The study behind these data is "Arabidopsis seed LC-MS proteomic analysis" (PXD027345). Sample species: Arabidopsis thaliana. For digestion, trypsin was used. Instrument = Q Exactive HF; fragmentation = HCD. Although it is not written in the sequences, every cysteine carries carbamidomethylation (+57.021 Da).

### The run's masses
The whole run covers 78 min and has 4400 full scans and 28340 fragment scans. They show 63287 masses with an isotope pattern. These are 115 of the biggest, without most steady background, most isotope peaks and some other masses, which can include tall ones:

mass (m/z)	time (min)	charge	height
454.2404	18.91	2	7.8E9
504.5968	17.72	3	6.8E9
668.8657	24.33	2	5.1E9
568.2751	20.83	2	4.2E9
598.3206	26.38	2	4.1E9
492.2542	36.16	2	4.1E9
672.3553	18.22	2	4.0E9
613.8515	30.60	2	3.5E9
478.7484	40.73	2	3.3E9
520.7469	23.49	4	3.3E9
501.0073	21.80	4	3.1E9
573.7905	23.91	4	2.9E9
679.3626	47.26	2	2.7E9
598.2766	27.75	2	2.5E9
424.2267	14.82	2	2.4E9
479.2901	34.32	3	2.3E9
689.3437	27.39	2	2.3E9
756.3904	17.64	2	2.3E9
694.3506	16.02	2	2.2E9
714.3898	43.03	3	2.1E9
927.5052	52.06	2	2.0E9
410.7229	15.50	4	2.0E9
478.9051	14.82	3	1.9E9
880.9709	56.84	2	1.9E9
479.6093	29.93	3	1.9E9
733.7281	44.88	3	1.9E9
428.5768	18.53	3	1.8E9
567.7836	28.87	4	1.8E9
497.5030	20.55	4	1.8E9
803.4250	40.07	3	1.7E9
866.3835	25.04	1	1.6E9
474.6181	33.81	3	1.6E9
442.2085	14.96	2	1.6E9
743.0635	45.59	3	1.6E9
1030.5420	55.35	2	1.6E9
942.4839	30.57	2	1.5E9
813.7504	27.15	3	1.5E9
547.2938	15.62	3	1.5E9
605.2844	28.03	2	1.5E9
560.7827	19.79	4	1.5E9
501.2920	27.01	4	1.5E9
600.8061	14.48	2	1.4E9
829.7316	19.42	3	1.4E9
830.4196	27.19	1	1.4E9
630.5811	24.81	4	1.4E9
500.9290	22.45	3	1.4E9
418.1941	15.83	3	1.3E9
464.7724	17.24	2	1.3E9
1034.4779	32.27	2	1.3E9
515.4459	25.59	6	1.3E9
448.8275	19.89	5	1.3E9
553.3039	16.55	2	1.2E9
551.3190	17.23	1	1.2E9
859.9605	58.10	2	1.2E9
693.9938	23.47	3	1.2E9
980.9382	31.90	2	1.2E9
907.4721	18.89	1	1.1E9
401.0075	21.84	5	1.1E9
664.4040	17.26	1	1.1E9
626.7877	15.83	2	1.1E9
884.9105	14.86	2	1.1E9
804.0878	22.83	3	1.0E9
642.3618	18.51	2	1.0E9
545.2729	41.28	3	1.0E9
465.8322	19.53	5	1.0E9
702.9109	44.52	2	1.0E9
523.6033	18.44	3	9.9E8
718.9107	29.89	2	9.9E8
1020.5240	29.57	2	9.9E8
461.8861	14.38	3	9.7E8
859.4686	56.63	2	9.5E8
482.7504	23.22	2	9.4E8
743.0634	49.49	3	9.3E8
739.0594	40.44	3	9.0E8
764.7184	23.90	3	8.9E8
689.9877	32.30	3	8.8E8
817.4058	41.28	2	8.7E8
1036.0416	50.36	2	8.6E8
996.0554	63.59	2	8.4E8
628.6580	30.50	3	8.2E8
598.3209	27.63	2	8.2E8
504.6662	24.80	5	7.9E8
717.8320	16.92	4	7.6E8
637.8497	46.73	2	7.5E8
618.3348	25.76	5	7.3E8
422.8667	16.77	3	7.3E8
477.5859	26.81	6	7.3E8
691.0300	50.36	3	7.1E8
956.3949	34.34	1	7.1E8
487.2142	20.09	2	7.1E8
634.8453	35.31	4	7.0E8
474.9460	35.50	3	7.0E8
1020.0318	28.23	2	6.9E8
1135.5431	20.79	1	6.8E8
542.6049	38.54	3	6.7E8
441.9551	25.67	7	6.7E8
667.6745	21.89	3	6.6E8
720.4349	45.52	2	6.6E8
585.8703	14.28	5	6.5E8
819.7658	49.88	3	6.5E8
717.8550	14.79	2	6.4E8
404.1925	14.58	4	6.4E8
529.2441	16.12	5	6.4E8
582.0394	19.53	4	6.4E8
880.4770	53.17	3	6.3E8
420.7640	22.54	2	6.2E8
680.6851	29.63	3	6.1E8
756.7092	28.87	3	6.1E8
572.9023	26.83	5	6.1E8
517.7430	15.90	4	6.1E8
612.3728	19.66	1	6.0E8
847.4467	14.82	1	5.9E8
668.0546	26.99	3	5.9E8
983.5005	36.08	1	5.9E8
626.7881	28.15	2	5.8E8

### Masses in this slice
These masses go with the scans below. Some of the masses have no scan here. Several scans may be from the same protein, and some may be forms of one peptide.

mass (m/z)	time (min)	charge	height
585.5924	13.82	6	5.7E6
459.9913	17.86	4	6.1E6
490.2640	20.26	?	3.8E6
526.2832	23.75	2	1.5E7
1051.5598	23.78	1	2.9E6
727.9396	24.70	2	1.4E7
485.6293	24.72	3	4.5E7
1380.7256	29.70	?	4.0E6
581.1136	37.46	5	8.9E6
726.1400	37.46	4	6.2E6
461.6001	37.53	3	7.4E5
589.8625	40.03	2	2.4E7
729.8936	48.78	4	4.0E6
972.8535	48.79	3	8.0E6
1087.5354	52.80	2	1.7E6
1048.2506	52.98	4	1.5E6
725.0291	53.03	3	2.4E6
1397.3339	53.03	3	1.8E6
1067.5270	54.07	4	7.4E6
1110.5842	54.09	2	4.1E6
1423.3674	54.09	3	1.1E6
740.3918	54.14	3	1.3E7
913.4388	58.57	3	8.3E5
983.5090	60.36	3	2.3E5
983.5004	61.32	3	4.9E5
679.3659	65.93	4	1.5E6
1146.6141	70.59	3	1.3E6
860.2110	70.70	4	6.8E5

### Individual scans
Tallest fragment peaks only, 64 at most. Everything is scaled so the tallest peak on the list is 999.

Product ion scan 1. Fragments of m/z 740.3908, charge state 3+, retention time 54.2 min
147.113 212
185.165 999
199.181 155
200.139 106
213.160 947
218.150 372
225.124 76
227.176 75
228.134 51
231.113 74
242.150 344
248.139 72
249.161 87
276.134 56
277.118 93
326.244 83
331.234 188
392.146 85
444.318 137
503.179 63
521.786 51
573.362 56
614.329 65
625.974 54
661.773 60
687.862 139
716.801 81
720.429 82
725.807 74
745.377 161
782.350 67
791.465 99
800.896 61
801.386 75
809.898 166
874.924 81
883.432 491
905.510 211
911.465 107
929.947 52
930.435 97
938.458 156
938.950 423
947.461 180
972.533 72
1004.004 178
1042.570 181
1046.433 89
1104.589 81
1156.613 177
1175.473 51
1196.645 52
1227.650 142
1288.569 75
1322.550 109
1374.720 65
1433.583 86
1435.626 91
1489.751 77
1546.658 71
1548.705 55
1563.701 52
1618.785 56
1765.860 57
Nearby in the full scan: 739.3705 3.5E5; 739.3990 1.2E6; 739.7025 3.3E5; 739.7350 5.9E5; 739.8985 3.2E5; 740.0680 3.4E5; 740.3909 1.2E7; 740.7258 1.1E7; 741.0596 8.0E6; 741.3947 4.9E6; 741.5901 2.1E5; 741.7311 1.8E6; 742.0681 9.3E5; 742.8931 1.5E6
Peptide call: VLIQFEDFANHNAFELLAK [0.99]
Protein: NADP-dependent malic enzyme 1 (NADP-ME1, O82191)
Annotated peaks: y1 = 147.113, a2 = 185.165, LI-CO internal = 199.181, y2-H2O = 200.139, b2 = 213.160, y2 = 218.150, LI internal = 227.176, IQ internal = 242.150, QF-CO internal = 248.139, QF internal = 276.134, FE internal = 277.118, b3 = 326.244, y3 = 331.234, FED internal = 392.146, y4 = 444.318, y9^2+ = 521.786, y5 = 573.362, y11^2+ = 614.329, y12^2+ = 687.862, y6 = 720.429, y13^2+ = 745.377, y7 = 791.465, y14-H2O^2+ = 800.896, y14-NH3^2+ = 801.386, y14^2+ = 809.898, y15-NH3^2+ = 874.924, y15^2+ = 883.432, y8 = 905.510, y16-H2O^2+ = 938.458, y16-NH3^2+ = 938.950, y16^2+ = 947.461, y17^2+ = 1004.004, y9 = 1042.570, y10 = 1156.613, y11 = 1227.650, y12 = 1374.720, y13 = 1489.751, y14 = 1618.785, y15 = 1765.860

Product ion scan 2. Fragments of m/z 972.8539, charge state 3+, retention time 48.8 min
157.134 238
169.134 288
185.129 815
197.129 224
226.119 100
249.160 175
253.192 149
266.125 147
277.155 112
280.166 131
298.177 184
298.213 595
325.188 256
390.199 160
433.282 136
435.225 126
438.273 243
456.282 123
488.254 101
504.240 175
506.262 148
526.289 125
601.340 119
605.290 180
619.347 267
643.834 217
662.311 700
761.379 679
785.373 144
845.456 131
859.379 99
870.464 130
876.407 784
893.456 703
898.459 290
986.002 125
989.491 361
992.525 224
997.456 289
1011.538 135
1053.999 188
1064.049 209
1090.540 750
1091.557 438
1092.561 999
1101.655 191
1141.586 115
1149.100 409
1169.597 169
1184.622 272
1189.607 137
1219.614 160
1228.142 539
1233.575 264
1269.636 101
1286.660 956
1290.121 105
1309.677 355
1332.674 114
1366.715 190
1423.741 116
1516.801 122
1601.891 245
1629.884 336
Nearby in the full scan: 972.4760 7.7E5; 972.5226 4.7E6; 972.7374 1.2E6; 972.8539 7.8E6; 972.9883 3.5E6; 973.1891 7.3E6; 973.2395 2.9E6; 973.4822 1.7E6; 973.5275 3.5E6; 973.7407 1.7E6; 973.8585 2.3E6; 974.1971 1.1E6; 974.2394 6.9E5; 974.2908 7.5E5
Peptide call: LALYSALGGVRPSACLPVTIDVGTNNEK picked at isotope +1 [0.99]
Protein: NADP-dependent malic enzyme 1 (NADP-ME1, O82191)
Annotated peaks: a2 = 157.134, PV-CO internal = 169.134, b2 = 185.129, PV internal = 197.129, LY-CO internal = 249.160, LY internal = 277.155, PVT-H2O internal = 280.166, PVT internal = 298.177, b3 = 298.213, y3 = 390.199, ALYS internal = 435.225, y4 = 504.240, PVTID internal = 526.289, b6-H2O = 601.340, y5 = 605.290, b6 = 619.347, y12^2+ = 643.834, y6 = 662.311, y7 = 761.379, y8-NH3 = 859.379, y8 = 876.407, y18^2+ = 986.002, y9 = 989.491, y20^2+ = 1064.049, y10 = 1090.540, y21^2+ = 1092.561, y22^2+ = 1149.100, y23^2+ = 1184.622, y11 = 1189.607, y24-NH3^2+ = 1219.614, y24^2+ = 1228.142, y12-NH3 = 1269.636, y12 = 1286.660, y25^2+ = 1309.677, b15 = 1516.801, a16 = 1601.891, b16 = 1629.884

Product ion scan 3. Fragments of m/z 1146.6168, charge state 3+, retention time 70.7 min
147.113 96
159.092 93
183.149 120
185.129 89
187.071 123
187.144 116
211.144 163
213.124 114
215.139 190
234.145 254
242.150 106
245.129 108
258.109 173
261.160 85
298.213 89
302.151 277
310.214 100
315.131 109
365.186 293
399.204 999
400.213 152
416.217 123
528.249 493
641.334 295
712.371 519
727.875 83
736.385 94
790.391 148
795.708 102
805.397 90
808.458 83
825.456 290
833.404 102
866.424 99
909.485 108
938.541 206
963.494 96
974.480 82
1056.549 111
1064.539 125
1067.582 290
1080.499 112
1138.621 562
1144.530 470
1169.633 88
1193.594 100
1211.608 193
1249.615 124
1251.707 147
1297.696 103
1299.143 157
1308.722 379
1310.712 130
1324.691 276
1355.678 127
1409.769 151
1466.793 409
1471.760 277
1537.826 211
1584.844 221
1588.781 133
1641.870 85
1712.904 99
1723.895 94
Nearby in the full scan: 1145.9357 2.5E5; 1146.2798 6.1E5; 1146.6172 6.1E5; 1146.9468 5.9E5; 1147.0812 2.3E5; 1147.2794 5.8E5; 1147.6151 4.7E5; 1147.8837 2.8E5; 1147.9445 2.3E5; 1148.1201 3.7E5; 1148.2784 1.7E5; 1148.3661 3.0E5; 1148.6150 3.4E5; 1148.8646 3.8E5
Peptide call: LTNSPLAEHTFLFLGAGEAGTGIAELIALYMSK picked at isotope +2 [0.90]
Protein: NADP-dependent malic enzyme 1 (NADP-ME1, O82191)
Annotated peaks: y1 = 147.113, PL-CO internal = 183.149, LA internal = 185.129, GE internal = 187.071, a2 = 187.144, PL internal = 211.144, b2 = 215.139, y2 = 234.145, LGA internal = 242.150, AGE internal = 258.109, FL internal = 261.160, LIA internal = 298.213, GAGE internal = 315.131, y3 = 365.186, b4 = 416.217, y4 = 528.249, y5 = 641.334, y6 = 712.371, b13-NH3^2+ = 727.875, b13^2+ = 736.385, y7 = 825.456, y8 = 938.541, b9 = 963.494, y21^2+ = 1056.549, b10 = 1064.539, y9 = 1067.582, y10 = 1138.621, b11-H2O = 1193.594, b11 = 1211.608, y11 = 1251.707, y12 = 1308.722, b12 = 1324.691, y13 = 1409.769, y14 = 1466.793, b13 = 1471.760, y15 = 1537.826, b14 = 1584.844, b15 = 1641.870, b16 = 1712.904, y17 = 1723.895

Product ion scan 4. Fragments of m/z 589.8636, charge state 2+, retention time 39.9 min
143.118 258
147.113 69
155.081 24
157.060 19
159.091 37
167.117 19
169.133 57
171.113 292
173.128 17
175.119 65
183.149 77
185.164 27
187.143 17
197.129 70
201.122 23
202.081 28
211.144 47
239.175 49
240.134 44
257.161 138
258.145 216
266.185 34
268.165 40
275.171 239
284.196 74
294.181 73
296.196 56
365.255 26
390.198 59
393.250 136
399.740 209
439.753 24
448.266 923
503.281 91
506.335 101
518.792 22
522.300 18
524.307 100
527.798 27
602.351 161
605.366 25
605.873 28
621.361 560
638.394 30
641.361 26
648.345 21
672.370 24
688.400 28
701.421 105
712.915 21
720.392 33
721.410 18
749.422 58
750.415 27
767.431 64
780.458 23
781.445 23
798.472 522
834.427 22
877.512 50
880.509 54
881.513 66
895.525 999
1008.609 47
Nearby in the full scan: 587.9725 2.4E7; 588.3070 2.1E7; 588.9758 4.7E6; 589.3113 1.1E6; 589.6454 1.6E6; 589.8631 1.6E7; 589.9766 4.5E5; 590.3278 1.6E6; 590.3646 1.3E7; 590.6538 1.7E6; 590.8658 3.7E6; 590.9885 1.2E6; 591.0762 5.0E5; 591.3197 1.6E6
Peptide call: GLLPPVVLDQK [0.99]
Protein: NADP-dependent malic enzyme 1 (NADP-ME1, O82191)
Annotated peaks: a2 = 143.118, y1 = 147.113, PV-CO internal = 169.133, b2 = 171.113, LP-CO internal = 183.149, PV internal = 197.129, LP internal = 211.144, y2-H2O = 257.161, y2-NH3 = 258.145, b3-H2O = 266.185, y2 = 275.171, b3 = 284.196, PPV internal = 294.181, PVV internal = 296.196, y3 = 390.198, PPVV internal = 393.250, y7^2+ = 399.740, y8-NH3^2+ = 439.753, y8^2+ = 448.266, y4 = 503.281, PPVVL internal = 506.335, PVVLD internal = 524.307, y5 = 602.351, PPVVLD internal = 621.361, y6 = 701.421, y7-H2O = 780.458, y7-NH3 = 781.445, y7 = 798.472, y8-H2O = 877.512, y8 = 895.525, y9 = 1008.609

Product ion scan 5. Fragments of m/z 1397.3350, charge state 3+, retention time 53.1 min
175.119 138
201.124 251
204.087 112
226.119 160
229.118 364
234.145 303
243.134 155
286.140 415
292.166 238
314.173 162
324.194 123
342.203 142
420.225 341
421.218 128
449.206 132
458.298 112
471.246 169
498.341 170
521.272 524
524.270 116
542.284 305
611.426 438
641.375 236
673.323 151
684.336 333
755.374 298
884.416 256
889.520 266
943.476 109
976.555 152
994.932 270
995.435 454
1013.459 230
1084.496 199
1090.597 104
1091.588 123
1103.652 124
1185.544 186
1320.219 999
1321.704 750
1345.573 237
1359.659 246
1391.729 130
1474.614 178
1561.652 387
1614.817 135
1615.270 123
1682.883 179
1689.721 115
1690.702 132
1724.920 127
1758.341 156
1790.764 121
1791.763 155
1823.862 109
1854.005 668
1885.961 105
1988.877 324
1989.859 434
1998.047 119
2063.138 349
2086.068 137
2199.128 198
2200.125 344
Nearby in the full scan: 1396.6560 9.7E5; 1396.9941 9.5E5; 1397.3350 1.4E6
Peptide call: EVIEAMSSINERPLIMALSNPTTQSECTAEEAYTWSK picked at isotope +3 [0.50] / EVIEAMSSINERPLIMALSN(deam)PTTQSECTAEEAYTWSK picked at isotope +2 [0.40]
Either deamidation, or the instrument picked a heavier isotope.
Protein: NADP-dependent malic enzyme 1 (NADP-ME1, O82191)
Annotated peaks for the leading candidate: a2 = 201.124, b2 = 229.118, y2 = 234.145, IE internal = 243.134, IEA internal = 314.173, b3-H2O = 324.194, b3 = 342.203, y3 = 420.225, b4 = 471.246, y4 = 521.272, b5-H2O = 524.270, b5 = 542.284, b6 = 673.323, y5 = 684.336, y6 = 755.374, y7 = 884.416, y17^2+ = 994.932, y17^2+ isotope = 995.435, y8 = 1013.459, y9 = 1084.496, y10 = 1185.544, y11 = 1345.573, b12 = 1359.659, y12 = 1474.614, y13 = 1561.652, b15 = 1682.883, y14 = 1689.721, y15 = 1790.764, y15 isotope = 1791.763, b18 = 1998.047, b20 = 2199.128, b20 isotope = 2200.125

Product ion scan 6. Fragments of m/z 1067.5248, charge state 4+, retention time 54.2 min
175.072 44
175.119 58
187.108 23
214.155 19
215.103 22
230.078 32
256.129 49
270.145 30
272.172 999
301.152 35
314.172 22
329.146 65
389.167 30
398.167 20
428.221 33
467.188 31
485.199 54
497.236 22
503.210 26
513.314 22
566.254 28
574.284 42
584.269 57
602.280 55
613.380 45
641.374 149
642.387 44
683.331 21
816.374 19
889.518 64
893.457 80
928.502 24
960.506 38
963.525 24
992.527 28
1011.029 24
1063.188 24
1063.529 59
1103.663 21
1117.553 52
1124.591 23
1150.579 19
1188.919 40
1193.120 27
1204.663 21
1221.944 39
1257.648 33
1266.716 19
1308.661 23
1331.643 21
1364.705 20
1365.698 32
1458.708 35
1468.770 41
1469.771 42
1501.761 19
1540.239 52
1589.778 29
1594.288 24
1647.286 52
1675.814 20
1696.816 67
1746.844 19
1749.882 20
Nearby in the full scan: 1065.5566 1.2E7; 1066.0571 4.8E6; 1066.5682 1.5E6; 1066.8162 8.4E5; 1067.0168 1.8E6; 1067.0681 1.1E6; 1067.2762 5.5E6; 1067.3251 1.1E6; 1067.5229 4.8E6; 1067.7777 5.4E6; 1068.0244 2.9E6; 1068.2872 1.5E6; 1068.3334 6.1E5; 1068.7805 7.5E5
Peptide call: SSVDGGVVDVYGEDSATIEHNITPWSLSVSSGYSLLRDPR picked at isotope +2 [0.90]
Protein: NADP-dependent malic enzyme 1 (NADP-ME1, O82191)
Annotated peaks: b2 = 175.072, y1 = 175.119, SV internal = 187.108, VD internal = 215.103, DGG internal = 230.078, b3-H2O = 256.129, y2 = 272.172, VVD internal = 314.172, VDGG internal = 329.146, b4 = 389.167, b6-H2O = 485.199, b6 = 503.210, a7 = 574.284, b7-H2O = 584.269, b7 = 602.280, b8-H2O = 683.331, b9 = 816.374, y17^2+ = 960.506, y18^2+ = 1011.029, y29^3+ = 1063.188, y29^3+ isotope = 1063.529, y30^3+ = 1117.553, y20^2+ = 1124.591, y31^3+ = 1150.579, y32^3+ = 1188.919, y21^2+ = 1193.120, y33^3+ = 1221.944, y22^2+ = 1257.648, y24^2+ = 1364.705, y29^2+ = 1594.288, y30^2+ = 1675.814

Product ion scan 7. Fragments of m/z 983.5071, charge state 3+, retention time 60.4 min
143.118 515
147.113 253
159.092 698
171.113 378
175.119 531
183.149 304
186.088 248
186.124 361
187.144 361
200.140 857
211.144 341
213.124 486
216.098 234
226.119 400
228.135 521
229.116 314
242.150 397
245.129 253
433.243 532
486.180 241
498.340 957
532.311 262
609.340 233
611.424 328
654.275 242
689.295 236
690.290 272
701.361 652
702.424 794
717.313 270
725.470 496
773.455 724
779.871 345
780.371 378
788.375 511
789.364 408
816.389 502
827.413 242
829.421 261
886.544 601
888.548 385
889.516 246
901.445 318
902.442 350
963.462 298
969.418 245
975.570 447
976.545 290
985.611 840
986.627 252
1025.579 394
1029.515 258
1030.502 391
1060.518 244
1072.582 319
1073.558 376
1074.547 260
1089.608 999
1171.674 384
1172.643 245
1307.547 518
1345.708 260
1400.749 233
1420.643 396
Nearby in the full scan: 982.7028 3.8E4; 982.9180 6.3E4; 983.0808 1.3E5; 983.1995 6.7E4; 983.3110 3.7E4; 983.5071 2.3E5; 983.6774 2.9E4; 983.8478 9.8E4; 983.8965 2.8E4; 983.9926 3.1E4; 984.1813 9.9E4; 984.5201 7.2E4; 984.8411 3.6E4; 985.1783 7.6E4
Peptide call: YSDTHLVFNDDIQGTASVVLAGLVSAQK [0.90]
Protein: NADP-dependent malic enzyme 1 (NADP-ME1, O82191)
Annotated peaks: y1 = 147.113, LAG internal = 242.150, y4 = 433.243, y5 = 532.311, b11^2+ = 654.275, y7 = 702.424, b6 = 717.313, y8 = 773.455, b7 = 816.389, y9 = 886.544, b8 = 963.462, y10 = 985.611, b11 = 1307.547, b12 = 1420.643

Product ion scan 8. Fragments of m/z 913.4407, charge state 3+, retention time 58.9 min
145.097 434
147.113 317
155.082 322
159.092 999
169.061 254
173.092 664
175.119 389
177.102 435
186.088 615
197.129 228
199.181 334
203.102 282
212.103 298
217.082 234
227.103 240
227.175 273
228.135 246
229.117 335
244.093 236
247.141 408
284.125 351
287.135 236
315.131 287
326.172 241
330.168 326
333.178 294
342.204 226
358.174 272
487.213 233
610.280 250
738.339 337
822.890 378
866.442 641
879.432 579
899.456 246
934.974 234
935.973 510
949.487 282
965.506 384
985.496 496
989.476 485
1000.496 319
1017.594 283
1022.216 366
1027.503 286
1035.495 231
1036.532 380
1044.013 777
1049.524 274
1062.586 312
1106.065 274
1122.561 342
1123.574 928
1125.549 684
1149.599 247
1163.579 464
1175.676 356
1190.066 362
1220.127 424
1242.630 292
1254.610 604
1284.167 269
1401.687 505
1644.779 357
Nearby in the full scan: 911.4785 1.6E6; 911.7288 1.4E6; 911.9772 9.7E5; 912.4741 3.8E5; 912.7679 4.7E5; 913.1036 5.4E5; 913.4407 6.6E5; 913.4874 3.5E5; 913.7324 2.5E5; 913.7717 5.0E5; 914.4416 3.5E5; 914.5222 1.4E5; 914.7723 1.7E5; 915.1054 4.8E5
Peptide call: ATGQEYSELLNEFMSAVKQNYGEK picked at isotope +2 [0.99]
Protein: NADP-dependent malic enzyme 1 (NADP-ME1, O82191)
Annotated peaks: a2 = 145.097, y1 = 147.113, b2-H2O = 155.082, b2 = 173.092, GQ internal = 186.088, LL-CO internal = 199.181, b3-H2O = 212.103, SE internal = 217.082, LL internal = 227.175, LN internal = 228.135, NE internal = 244.093, TGQ internal = 287.135, GQE internal = 315.131, SEL internal = 330.168, y3 = 333.178, b4 = 358.174, b5 = 487.213, y5 = 610.280, y6 = 738.339, y14^2+ = 822.890, y7 = 866.442, y15^2+ = 879.432, y16^2+ = 935.973, y8 = 965.506, y17^2+ = 1000.496, y18-NH3^2+ = 1035.495, y9 = 1036.532, y18^2+ = 1044.013, y10 = 1123.574, y19^2+ = 1125.549, y20^2+ = 1190.066, y11 = 1254.610, y12 = 1401.687, y14 = 1644.779

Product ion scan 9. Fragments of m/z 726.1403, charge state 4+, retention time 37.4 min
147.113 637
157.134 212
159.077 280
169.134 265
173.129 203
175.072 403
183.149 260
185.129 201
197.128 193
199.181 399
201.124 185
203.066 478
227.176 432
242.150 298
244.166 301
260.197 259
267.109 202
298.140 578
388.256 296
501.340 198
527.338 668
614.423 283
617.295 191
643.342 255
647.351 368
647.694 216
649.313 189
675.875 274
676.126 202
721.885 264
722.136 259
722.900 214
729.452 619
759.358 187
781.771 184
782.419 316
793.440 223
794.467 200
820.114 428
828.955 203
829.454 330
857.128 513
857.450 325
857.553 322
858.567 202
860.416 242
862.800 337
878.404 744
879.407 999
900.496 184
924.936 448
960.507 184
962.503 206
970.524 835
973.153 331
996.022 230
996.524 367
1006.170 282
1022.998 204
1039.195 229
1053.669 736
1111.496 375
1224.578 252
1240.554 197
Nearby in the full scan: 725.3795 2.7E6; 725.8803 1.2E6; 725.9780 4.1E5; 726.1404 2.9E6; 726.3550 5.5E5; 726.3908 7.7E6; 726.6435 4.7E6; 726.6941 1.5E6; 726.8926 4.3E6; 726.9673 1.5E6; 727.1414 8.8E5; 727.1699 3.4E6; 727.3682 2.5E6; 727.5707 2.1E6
Peptide call: DSLQDFKKPWAHEHEPVKDLLGAIK [0.99]
Protein: NADP-dependent malic enzyme 1 (NADP-ME1, O82191)
Annotated peaks: y1 = 147.113, AI-CO internal = 157.134, PV-CO internal = 169.134, SL-CO internal = 173.129, a2 = 175.072, AI internal = 185.129, PV internal = 197.128, LL-CO internal = 199.181, SL internal = 201.124, b2 = 203.066, LL internal = 227.176, LQ internal = 242.150, y2 = 260.197, HE internal = 267.109, b3-H2O = 298.140, y4 = 388.256, y5 = 501.340, y10^2+ = 527.338, y6 = 614.423, y17^3+ = 647.351, b16^3+ = 649.313, precursor-NH3^4+ = 721.885, precursor-NH3^4+ isotope = 722.136, y7 = 729.452, y20^3+ = 781.771, y14^2+ = 793.440, y21^3+ = 820.114, y15^2+ = 828.955, y15^2+ isotope = 829.454, y8 = 857.553, b14^2+ = 860.416, y22^3+ = 862.800, y23^3+ = 900.496, b15^2+ = 924.936, b8 = 962.503, y17^2+ = 970.524, b17^2+ = 1022.998, y10 = 1053.669

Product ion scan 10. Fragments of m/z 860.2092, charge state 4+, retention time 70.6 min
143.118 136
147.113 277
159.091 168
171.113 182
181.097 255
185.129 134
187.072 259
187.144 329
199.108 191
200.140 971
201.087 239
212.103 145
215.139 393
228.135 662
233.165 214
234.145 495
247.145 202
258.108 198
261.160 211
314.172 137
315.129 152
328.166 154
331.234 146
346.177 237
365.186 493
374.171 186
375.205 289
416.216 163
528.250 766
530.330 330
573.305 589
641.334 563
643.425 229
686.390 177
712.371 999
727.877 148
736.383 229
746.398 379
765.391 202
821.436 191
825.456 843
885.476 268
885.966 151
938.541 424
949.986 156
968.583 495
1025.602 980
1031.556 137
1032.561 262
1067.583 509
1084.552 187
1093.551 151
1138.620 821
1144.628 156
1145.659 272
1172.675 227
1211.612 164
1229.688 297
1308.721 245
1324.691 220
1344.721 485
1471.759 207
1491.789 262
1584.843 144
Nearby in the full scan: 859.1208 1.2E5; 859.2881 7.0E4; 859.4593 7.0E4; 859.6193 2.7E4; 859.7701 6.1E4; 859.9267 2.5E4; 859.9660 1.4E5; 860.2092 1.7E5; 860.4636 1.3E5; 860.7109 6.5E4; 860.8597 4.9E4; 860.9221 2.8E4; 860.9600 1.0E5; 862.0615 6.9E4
Peptide call: LTNSPLAEHTFLFLGAGEAGTGIAELIALYMSK picked at isotope +2 [0.99]
Protein: NADP-dependent malic enzyme 1 (NADP-ME1, O82191)
Annotated peaks: LG-CO internal = 143.118, y1 = 147.113, LG internal = 171.113, LA internal = 185.129, GE internal = 187.072, a2 = 187.144, AE internal = 201.087, b2 = 215.139, FL-CO internal = 233.165, y2 = 234.145, AGE internal = 258.108, FL internal = 261.160, LAE internal = 314.172, GAGE internal = 315.129, y3 = 365.186, b4 = 416.216, y4 = 528.250, y5 = 641.334, y6 = 712.371, b13-NH3^2+ = 727.877, b13^2+ = 736.383, b15^2+ = 821.436, y7 = 825.456, y8 = 938.541, b18^2+ = 949.986, y9 = 1067.583, y10 = 1138.620, b11 = 1211.612, y12 = 1308.721, b12 = 1324.691, b13 = 1471.759, b14 = 1584.843

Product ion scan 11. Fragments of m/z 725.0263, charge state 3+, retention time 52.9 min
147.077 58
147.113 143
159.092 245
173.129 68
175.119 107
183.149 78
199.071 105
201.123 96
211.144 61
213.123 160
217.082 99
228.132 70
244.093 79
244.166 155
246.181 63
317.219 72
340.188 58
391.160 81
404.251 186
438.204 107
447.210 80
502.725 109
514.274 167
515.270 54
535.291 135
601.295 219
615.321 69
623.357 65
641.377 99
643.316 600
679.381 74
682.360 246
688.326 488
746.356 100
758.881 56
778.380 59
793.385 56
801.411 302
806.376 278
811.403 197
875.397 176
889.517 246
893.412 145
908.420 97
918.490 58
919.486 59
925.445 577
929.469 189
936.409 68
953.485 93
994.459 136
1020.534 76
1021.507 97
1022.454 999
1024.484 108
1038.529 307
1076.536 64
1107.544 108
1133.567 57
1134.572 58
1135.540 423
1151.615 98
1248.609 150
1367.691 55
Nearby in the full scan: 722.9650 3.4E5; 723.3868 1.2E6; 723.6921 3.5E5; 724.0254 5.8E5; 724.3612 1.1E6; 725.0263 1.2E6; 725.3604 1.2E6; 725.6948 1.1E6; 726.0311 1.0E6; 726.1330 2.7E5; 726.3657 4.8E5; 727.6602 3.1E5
Peptide call: RATGQEYSELLNEFMSAVK [0.99]
Protein: NADP-dependent malic enzyme 1 (NADP-ME1, O82191)
Annotated peaks: y1 = 147.113, SE-H2O internal = 199.071, SE internal = 217.082, LN internal = 228.132, NE internal = 244.093, y2 = 246.181, y3 = 317.219, NEF internal = 391.160, y4 = 404.251, b8-H2O^2+ = 438.204, b8^2+ = 447.210, b9-H2O^2+ = 502.725, b5 = 514.274, y5 = 535.291, a6 = 615.321, b6 = 643.316, y6 = 682.360, b13^2+ = 746.356, a7 = 778.380, y7-H2O = 793.385, b7 = 806.376, y7 = 811.403, b8-H2O = 875.397, b8 = 893.412, y8-NH3 = 908.420, y8 = 925.445, a9 = 994.459, y9-NH3 = 1021.507, b9 = 1022.454, y9 = 1038.529, a10 = 1107.544, b10 = 1135.540, y10 = 1151.615, y12 = 1367.691

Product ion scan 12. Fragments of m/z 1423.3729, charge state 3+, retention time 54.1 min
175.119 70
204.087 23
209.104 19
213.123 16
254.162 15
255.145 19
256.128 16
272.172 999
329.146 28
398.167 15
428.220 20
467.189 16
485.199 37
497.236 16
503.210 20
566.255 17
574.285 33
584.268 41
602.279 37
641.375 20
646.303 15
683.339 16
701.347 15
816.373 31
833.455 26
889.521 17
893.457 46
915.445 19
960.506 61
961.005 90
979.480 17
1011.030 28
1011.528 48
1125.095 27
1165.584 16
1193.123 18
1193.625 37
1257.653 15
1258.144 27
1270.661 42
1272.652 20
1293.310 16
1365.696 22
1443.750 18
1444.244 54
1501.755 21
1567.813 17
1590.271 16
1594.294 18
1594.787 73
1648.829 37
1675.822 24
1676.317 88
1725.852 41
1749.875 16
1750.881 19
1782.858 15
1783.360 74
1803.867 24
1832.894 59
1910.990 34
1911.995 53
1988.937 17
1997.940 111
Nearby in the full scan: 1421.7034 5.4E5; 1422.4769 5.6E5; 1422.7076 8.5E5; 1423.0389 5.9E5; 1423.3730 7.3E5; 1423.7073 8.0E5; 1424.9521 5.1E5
Peptide call: SSVDGGVVDVYGEDSATIEHN(deam)ITPWSLSVSSGYSLLRDPR picked at isotope +2 [0.90]
Protein: NADP-dependent malic enzyme 1 (NADP-ME1, O82191)
Annotated peaks: y1 = 175.119, y2-H2O = 254.162, y2-NH3 = 255.145, b3-H2O = 256.128, y2 = 272.172, VDGG internal = 329.146, b6-H2O = 485.199, b6 = 503.210, a7 = 574.285, b7-H2O = 584.268, b7 = 602.279, b8-H2O = 683.339, b8 = 701.347, b9 = 816.373, b10 = 915.445, y17^2+ = 960.506, y17^2+ isotope = 961.005, y18^2+ = 1011.030, y18^2+ isotope = 1011.528, y20^2+ = 1125.095, y21^2+ = 1193.625, y22^2+ = 1258.144, y26^2+ = 1444.244, y27^2+ = 1501.755, y29^2+ = 1594.787, y30^2+ = 1676.317, y31^2+ = 1725.852, y32^2+ = 1783.360, y33^2+ = 1832.894, b38-H2O^2+ = 1988.937, b38^2+ = 1997.940

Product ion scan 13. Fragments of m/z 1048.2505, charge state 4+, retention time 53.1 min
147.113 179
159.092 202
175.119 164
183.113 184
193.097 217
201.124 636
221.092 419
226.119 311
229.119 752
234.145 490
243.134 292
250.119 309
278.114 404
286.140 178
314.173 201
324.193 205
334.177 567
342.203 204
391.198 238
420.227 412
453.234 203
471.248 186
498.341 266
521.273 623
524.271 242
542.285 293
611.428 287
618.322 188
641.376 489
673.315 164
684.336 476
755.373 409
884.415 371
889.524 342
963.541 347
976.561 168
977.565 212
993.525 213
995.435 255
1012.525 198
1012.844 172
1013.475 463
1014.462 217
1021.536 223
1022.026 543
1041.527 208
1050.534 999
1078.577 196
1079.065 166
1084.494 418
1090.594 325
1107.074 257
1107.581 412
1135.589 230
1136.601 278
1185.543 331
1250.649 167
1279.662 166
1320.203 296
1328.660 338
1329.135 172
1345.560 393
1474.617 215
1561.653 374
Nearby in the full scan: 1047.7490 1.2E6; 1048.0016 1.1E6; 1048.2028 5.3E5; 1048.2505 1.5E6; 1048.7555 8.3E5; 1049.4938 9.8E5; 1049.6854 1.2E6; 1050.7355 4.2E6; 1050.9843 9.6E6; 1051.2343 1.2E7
Peptide call: EVIEAMSSINERPLIMALSNPTTQSECTAEEAYTWSK picked at isotope +3 [0.70] / EVIEAMSSINERPLIMALSN(deam)PTTQSECTAEEAYTWSK picked at isotope +2 [0.15] / EVIEAMSSIN(deam)ERPLIMALSNPTTQSECTAEEAYTWSK picked at isotope +2 [0.15]
Either deamidation, or the instrument picked a heavier isotope.
Protein: NADP-dependent malic enzyme 1 (NADP-ME1, O82191)
Annotated peaks for the leading candidate: y1 = 147.113, immonium W = 159.092, a2 = 201.124, b2 = 229.119, y2 = 234.145, IE internal = 243.134, IEA internal = 314.173, b3-H2O = 324.193, b3 = 342.203, y3 = 420.227, b4-H2O = 453.234, b4 = 471.248, y4 = 521.273, b5-H2O = 524.271, b5 = 542.285, y5 = 684.336, y6 = 755.373, y7 = 884.415, y9 = 1084.494, y10 = 1185.543, y12 = 1474.617, y13 = 1561.653

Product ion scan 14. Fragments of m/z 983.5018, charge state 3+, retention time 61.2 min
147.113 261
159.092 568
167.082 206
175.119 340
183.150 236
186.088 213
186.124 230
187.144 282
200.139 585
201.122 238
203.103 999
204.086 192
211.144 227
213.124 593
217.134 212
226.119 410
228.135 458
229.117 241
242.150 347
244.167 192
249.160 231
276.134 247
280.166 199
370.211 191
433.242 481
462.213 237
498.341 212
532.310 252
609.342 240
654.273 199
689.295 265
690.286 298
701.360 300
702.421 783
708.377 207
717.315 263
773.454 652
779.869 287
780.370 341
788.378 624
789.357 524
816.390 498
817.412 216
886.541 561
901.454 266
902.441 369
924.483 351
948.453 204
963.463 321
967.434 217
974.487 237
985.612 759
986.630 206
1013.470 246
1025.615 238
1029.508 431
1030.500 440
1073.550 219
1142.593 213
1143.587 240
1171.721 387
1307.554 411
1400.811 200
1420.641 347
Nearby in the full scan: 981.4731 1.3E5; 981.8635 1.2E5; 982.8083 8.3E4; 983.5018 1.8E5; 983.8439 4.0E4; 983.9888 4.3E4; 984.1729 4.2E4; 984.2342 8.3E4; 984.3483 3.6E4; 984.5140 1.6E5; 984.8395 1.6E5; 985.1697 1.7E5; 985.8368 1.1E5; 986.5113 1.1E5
Same precursor as scan 7. Recurring here: that scan's b12, y1, y4, y5, y7, y8, y9 and y10.
Peptide call: YSDTHLVFNDDIQGTASVVLAGLVSAQK [0.90]
Protein: NADP-dependent malic enzyme 1 (NADP-ME1, O82191)
Annotated peaks: y1 = 147.113, LAG internal = 242.150, y4 = 433.242, y5 = 532.310, b11^2+ = 654.273, y7 = 702.421, b6 = 717.315, y8 = 773.454, b7 = 816.390, y9 = 886.541, b8 = 963.463, y10 = 985.612, y12 = 1171.721, b11 = 1307.554, y15 = 1400.811, b12 = 1420.641

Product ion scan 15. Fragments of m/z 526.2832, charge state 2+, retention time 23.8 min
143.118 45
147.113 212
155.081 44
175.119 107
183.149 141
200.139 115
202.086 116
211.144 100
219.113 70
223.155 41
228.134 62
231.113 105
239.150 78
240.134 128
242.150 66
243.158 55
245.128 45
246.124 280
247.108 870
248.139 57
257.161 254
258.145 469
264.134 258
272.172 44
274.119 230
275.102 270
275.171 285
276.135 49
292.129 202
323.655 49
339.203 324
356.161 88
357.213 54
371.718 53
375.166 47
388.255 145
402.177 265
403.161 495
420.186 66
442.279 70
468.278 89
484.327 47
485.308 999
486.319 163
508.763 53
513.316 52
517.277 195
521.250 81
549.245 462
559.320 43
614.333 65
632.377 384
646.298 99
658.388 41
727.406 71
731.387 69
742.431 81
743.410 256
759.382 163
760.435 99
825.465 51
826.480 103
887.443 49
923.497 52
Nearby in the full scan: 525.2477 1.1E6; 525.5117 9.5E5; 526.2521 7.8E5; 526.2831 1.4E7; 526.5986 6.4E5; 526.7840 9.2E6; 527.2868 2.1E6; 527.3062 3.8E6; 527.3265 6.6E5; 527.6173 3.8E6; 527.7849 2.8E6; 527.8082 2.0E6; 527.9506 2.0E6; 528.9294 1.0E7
Peptide call: QYQFPLQK [0.99]
Protein: NADP-dependent malic enzyme 1 (NADP-ME1, O82191)
Annotated peaks: y1 = 147.113, PL-CO internal = 183.149, PL internal = 211.144, LQ internal = 242.150, y4^2+ = 243.158, FP internal = 245.128, QF-CO internal = 248.139, y2-H2O = 257.161, y2-NH3 = 258.145, a2 = 264.134, b2-H2O = 274.119, b2-NH3 = 275.102, y2 = 275.171, QF internal = 276.135, b2 = 292.129, PLQ internal = 339.203, y3 = 388.255, b3-H2O = 402.177, b3-NH3 = 403.161, b3 = 420.186, y4-NH3 = 468.278, y4 = 485.308, precursor-H2O^2+ = 517.277, b4-H2O = 549.245, y5 = 632.377, b5-H2O = 646.298, y6-NH3 = 743.410, b6-H2O = 759.382, y6 = 760.435, b7-H2O = 887.443, y7 = 923.497

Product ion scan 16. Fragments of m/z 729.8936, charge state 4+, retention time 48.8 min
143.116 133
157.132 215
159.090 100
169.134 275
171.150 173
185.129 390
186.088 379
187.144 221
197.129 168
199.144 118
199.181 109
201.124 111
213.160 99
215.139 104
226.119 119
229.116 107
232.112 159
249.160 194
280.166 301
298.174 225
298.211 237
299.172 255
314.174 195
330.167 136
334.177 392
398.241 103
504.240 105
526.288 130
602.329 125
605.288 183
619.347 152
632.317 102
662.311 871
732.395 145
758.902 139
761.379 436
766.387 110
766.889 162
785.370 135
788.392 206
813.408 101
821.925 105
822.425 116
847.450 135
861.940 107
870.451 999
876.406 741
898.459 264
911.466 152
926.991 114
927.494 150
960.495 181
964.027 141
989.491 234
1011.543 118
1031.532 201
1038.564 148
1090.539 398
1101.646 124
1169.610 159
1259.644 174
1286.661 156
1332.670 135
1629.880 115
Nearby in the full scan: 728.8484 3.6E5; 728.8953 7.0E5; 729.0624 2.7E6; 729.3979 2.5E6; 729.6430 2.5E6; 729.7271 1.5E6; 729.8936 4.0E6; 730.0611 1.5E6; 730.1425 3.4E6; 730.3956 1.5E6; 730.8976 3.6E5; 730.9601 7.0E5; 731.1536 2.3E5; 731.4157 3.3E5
Peptide call: LALYSALGGVRPSACLPVTIDVGTNNEK picked at isotope +1 [0.90]
Protein: NADP-dependent malic enzyme 1 (NADP-ME1, O82191)
Annotated peaks: a2 = 157.132, b2 = 185.129, PVT-H2O internal = 280.166, PVT internal = 298.174, b3 = 298.211, ALGG internal = 299.172, TID internal = 330.167, y4 = 504.240, PVTID internal = 526.288, y5 = 605.288, b6 = 619.347, y6 = 662.311, b15^2+ = 758.902, y7 = 761.379, y8 = 876.406, b19^2+ = 964.027, y9 = 989.491, y10 = 1090.539, b11 = 1101.646, y12 = 1286.661, b16 = 1629.880

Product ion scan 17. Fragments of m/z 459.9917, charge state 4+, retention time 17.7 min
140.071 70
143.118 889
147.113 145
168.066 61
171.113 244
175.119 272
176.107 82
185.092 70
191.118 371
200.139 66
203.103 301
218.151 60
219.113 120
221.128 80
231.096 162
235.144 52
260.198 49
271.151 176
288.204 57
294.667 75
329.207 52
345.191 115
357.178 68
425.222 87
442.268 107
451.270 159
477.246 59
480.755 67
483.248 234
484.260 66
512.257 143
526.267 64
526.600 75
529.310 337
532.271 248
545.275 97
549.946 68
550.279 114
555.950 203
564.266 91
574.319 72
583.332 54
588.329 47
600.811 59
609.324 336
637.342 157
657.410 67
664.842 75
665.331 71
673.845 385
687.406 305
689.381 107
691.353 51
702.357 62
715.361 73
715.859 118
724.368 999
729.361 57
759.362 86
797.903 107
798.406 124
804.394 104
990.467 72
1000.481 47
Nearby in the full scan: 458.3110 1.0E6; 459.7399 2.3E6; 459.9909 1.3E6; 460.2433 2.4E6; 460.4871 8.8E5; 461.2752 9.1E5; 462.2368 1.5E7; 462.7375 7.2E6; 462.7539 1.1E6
Peptide call: GLAFTEKERDTHYLR picked at isotope +1 [0.99]
Protein: NADP-dependent malic enzyme 1 (NADP-ME1, O82191)
Annotated peaks: a2 = 143.118, b2 = 171.113, y1 = 175.119, AF-CO internal = 191.118, TE-CO internal = 203.103, AF internal = 219.113, TE internal = 231.096, y2 = 288.204, y4^2+ = 294.667, y5^2+ = 345.191, y3 = 451.270, y7^2+ = 480.755, y11^3+ = 483.248, y12^3+ = 532.271, y8^2+ = 545.275, y13^3+ = 555.950, y4 = 588.329, y9-NH3^2+ = 600.811, y9^2+ = 609.324, y10-H2O^2+ = 664.842, y10-NH3^2+ = 665.331, y10^2+ = 673.845, y11-H2O^2+ = 715.361, y11-NH3^2+ = 715.859, y11^2+ = 724.368, y12^2+ = 797.903, y12^2+ isotope = 798.406, y6 = 804.394

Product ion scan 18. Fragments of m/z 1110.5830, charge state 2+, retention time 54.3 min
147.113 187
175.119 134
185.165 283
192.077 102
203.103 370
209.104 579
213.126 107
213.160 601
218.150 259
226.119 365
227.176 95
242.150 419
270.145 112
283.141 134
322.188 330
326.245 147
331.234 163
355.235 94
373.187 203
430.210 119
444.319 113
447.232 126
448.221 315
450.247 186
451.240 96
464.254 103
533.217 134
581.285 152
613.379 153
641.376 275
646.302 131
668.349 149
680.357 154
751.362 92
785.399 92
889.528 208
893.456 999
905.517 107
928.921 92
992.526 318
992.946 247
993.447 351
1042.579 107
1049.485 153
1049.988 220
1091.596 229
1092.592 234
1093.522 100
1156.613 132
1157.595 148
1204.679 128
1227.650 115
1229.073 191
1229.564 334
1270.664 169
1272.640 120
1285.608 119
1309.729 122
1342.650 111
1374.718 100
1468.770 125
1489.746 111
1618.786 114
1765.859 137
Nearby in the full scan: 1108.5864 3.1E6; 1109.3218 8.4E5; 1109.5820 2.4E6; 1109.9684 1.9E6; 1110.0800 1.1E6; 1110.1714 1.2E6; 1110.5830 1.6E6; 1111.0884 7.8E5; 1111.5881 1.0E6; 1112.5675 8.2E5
Peptide call: VLIQFEDFANHNAFELLAK picked at isotope +1 [0.99]
Protein: NADP-dependent malic enzyme 1 (NADP-ME1, O82191)
Annotated peaks: y1 = 147.113, a2 = 185.165, b2 = 213.160, y2 = 218.150, b3 = 326.245, y3 = 331.234, LIQ internal = 355.235, y4 = 444.319, y8 = 905.517, y9 = 1042.579, y10 = 1156.613, y11 = 1227.650, y12 = 1374.718, y13 = 1489.746, y14 = 1618.786, y15 = 1765.859

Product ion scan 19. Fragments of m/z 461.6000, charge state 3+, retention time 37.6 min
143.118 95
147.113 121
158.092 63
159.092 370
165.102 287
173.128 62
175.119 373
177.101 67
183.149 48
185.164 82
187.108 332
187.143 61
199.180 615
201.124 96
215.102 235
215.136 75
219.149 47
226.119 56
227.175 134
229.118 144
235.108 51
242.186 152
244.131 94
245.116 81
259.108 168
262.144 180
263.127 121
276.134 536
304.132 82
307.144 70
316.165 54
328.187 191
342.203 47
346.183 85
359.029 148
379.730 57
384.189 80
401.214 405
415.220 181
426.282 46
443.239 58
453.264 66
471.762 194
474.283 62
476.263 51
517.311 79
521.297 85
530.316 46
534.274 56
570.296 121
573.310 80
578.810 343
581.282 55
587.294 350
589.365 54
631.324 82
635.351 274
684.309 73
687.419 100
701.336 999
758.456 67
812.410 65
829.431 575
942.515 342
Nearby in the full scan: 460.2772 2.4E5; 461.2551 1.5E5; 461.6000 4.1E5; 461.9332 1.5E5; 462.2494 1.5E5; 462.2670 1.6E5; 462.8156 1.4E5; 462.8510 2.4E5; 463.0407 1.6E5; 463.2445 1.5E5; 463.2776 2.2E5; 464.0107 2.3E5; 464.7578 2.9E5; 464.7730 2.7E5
Peptide call: ILDVLKNWPER [0.99]
Protein: NADP-dependent malic enzyme 1 (NADP-ME1, O82191)
Annotated peaks: y1-NH3 = 158.092, immonium W = 159.092, y1 = 175.119, DV-CO internal = 187.108, a2 = 199.180, LD-CO internal = 201.124, DV internal = 215.102, b2 = 227.175, LD internal = 229.118, LK internal = 242.186, LDV internal = 328.187, b3 = 342.203, y3-NH3 = 384.189, y3 = 401.214, y6^2+ = 415.220, y7^2+ = 471.762, y8^2+ = 521.297, y9-NH3^2+ = 570.296, y9^2+ = 578.810, y4 = 587.294, y10^2+ = 635.351, y5-NH3 = 684.309, y5 = 701.336, y6-NH3 = 812.410, y6 = 829.431, y7 = 942.515

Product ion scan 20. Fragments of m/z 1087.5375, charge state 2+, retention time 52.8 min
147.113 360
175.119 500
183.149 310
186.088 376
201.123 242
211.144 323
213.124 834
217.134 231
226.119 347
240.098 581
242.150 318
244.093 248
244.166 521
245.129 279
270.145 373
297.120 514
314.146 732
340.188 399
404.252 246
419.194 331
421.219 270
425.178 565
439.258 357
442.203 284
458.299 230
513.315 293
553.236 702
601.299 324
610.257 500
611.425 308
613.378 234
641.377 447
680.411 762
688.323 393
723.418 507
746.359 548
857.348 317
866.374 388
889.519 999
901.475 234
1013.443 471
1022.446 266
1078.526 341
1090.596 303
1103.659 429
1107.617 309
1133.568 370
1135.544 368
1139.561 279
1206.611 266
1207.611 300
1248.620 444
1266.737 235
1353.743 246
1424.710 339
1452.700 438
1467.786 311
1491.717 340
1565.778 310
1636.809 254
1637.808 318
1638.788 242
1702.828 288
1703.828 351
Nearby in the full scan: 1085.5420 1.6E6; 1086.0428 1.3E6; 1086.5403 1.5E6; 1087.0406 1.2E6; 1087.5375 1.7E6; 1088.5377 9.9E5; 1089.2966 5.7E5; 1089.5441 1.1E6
Peptide call: RATGQEYSELLNEFMSAVK picked at isotope +1 [0.85]
Protein: NADP-dependent malic enzyme 1 (NADP-ME1, O82191)
Annotated peaks: y1 = 147.113, y4 = 404.252, b13^2+ = 746.359, b9 = 1022.446, precursor-NH3^2+ = 1078.526, b10 = 1135.544, b11 = 1248.620, b13 = 1491.717, b14 = 1638.788

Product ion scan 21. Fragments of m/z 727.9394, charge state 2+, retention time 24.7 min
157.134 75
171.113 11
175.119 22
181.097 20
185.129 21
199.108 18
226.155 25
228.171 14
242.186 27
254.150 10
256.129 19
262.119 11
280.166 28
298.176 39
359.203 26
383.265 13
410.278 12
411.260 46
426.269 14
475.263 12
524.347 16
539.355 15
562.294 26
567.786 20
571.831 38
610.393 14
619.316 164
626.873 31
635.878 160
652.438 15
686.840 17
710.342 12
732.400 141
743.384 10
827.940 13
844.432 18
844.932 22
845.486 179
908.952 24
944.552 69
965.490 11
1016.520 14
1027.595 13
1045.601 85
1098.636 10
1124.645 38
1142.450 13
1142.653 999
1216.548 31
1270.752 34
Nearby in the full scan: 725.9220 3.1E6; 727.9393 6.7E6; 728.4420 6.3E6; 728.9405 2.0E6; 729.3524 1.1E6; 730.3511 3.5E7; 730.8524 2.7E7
Peptide call: AIKPTVLIGSSGVGR [0.99]
Protein: NADP-dependent malic enzyme 1 (NADP-ME1, O82191)
Annotated peaks: a2 = 157.134, IG internal = 171.113, y1 = 175.119, PT-H2O internal = 181.097, b2 = 185.129, PT internal = 199.108, KP internal = 226.155, IK internal = 242.186, PTV-H2O internal = 280.166, PTV internal = 298.176, VLIG internal = 383.265, b4 = 410.278, PTVL internal = 411.260, KPTV internal = 426.269, y5 = 475.263, PTVLI internal = 524.347, y6 = 562.294, y12^2+ = 571.831, b6 = 610.393, y7 = 619.316, y13-H2O^2+ = 626.873, y13^2+ = 635.878, y8 = 732.400, y9 = 845.486, y10 = 944.552, y11-H2O = 1027.595, y11 = 1045.601, y12 = 1142.653, y13 = 1270.752

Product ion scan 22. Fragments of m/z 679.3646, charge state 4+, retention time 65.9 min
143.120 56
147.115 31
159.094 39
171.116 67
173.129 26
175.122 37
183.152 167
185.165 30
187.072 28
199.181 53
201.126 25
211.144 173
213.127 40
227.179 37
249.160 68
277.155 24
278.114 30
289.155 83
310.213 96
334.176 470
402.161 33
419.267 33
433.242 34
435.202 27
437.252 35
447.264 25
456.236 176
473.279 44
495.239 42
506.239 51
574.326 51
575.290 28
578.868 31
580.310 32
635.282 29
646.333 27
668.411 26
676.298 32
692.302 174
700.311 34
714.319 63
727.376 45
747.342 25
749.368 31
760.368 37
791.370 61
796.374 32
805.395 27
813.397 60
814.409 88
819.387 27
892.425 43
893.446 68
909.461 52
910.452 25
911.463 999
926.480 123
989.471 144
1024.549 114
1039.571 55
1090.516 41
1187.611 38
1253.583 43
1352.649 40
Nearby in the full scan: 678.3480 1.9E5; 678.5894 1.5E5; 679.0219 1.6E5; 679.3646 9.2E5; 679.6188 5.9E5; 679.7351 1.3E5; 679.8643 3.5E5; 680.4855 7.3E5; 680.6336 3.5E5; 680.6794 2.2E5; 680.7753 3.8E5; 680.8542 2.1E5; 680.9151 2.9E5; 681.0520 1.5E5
Peptide call: LLIDNVEELLPIVYTPTVGEACQK [0.99]
Protein: NADP-dependent malic enzyme 1 (NADP-ME1, O82191)
Annotated peaks: y1 = 147.115, a2 = 199.181, b2 = 227.179, PIV internal = 310.213, y3 = 435.202, PIVY internal = 473.279, y9^2+ = 495.239, y4 = 506.239, PIVYT internal = 574.326, y5 = 635.282, y6 = 692.302, y7 = 791.370, y8 = 892.425, b8-NH3 = 909.461, b8 = 926.480, y9 = 989.471, b9 = 1039.571, y10 = 1090.516, y11 = 1253.583, y12 = 1352.649

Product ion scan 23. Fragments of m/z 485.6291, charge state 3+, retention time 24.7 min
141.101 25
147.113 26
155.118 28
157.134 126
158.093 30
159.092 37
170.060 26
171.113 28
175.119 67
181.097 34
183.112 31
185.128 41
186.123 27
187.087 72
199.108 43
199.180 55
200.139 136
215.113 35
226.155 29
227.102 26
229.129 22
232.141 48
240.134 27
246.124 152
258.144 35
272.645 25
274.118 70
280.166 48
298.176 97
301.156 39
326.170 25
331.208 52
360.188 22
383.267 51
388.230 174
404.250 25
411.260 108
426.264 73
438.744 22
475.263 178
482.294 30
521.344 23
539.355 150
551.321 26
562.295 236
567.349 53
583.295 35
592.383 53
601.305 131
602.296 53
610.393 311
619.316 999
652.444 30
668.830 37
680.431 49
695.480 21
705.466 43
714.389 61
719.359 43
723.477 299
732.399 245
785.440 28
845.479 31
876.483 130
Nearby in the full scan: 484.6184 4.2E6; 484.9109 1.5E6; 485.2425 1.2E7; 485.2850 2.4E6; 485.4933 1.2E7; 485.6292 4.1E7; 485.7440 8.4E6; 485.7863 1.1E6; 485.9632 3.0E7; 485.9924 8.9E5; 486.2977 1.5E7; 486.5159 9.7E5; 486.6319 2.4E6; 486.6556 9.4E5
The same neutral mass as scan 21, at another charge and at about the same time. Shared peaks include scan 21's b2, b6, y1, y5, y6, y7, y8 and y9.
Peptide call: AIKPTVLIGSSGVGR [0.99]
Protein: NADP-dependent malic enzyme 1 (NADP-ME1, O82191)
Annotated peaks: a2 = 157.134, y1-NH3 = 158.093, IG internal = 171.113, y1 = 175.119, PT-H2O internal = 181.097, b2 = 185.128, PT internal = 199.108, y2-NH3 = 215.113, KP internal = 226.155, y5-H2O^2+ = 229.129, y2 = 232.141, IGS-H2O internal = 240.134, IGS internal = 258.144, y6-H2O^2+ = 272.645, PTV-H2O internal = 280.166, PTV internal = 298.176, y7-H2O^2+ = 301.156, y3 = 331.208, VLIG internal = 383.267, y4 = 388.230, PTVL internal = 411.260, y5 = 475.263, b10-NH3^2+ = 482.294, y6 = 562.295, b6-H2O = 592.383, y7-H2O = 601.305, b6 = 610.393, y7 = 619.316, a7 = 695.480, b7-H2O = 705.466, y8-H2O = 714.389, b7 = 723.477, y8 = 732.399, y9 = 845.479
Probably mixed in: SWNITCDGKPEVFKEK (4+, m/z 485.24): y1 = 147.113, b2 = 274.118, y3 = 404.250, y4 = 551.321, b5 = 602.296, y7 = 876.483

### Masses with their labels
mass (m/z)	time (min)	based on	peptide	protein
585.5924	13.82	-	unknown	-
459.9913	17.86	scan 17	GLAFTEKERDTHYLR picked at isotope +1	NADP-ME1
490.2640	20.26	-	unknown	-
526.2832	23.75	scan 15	QYQFPLQK	NADP-ME1
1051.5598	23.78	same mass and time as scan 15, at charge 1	QYQFPLQK	NADP-ME1
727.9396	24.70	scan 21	AIKPTVLIGSSGVGR	NADP-ME1
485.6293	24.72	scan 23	AIKPTVLIGSSGVGR	NADP-ME1
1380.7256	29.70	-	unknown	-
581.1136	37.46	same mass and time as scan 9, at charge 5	DSLQDFKKPWAHEHEPVKDLLGAIK	NADP-ME1
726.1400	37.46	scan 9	DSLQDFKKPWAHEHEPVKDLLGAIK	NADP-ME1
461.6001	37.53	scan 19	ILDVLKNWPER	NADP-ME1
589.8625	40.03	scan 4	GLLPPVVLDQK	NADP-ME1
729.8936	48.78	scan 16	LALYSALGGVRPSACLPVTIDVGTNNEK picked at isotope +1	NADP-ME1
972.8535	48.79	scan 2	LALYSALGGVRPSACLPVTIDVGTNNEK picked at isotope +1	NADP-ME1
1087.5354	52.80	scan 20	RATGQEYSELLNEFMSAVK picked at isotope +1	NADP-ME1
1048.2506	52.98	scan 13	EVIEAMSSINERPLIMALSNPTTQSECTAEEAYTWSK picked at isotope +3 (uncertain)	NADP-ME1
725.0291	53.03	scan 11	RATGQEYSELLNEFMSAVK	NADP-ME1
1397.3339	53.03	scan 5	EVIEAMSSINERPLIMALSNPTTQSECTAEEAYTWSK picked at isotope +3 (uncertain)	NADP-ME1
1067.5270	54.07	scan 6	SSVDGGVVDVYGEDSATIEHNITPWSLSVSSGYSLLRDPR picked at isotope +2	NADP-ME1
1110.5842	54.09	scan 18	VLIQFEDFANHNAFELLAK picked at isotope +1	NADP-ME1
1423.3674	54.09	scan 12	SSVDGGVVDVYGEDSATIEHN(deam)ITPWSLSVSSGYSLLRDPR picked at isotope +2	NADP-ME1
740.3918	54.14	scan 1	VLIQFEDFANHNAFELLAK	NADP-ME1
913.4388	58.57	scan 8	ATGQEYSELLNEFMSAVKQNYGEK picked at isotope +2	NADP-ME1
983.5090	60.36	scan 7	YSDTHLVFNDDIQGTASVVLAGLVSAQK	NADP-ME1
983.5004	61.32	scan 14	YSDTHLVFNDDIQGTASVVLAGLVSAQK	NADP-ME1
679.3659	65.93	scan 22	LLIDNVEELLPIVYTPTVGEACQK	NADP-ME1
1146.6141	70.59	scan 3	LTNSPLAEHTFLFLGAGEAGTGIAELIALYMSK picked at isotope +2	NADP-ME1
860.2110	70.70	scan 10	LTNSPLAEHTFLFLGAGEAGTGIAELIALYMSK picked at isotope +2	NADP-ME1

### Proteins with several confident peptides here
- Scans 1, 2, 3, 4, 5, 6, 7, 8, 9, 10, 11, 12, 13, 14, 15, 16, 17, 18, 19, 20, 21, 22 and 23: 15 peptides of NADP-dependent malic enzyme 1 (NADP-ME1, O82191). These scans cover residues 11-50, 54-79, 91-98, 116-139, 160-170, 201-228, 242-346, 374-413 and 418-454 of its 581 residues.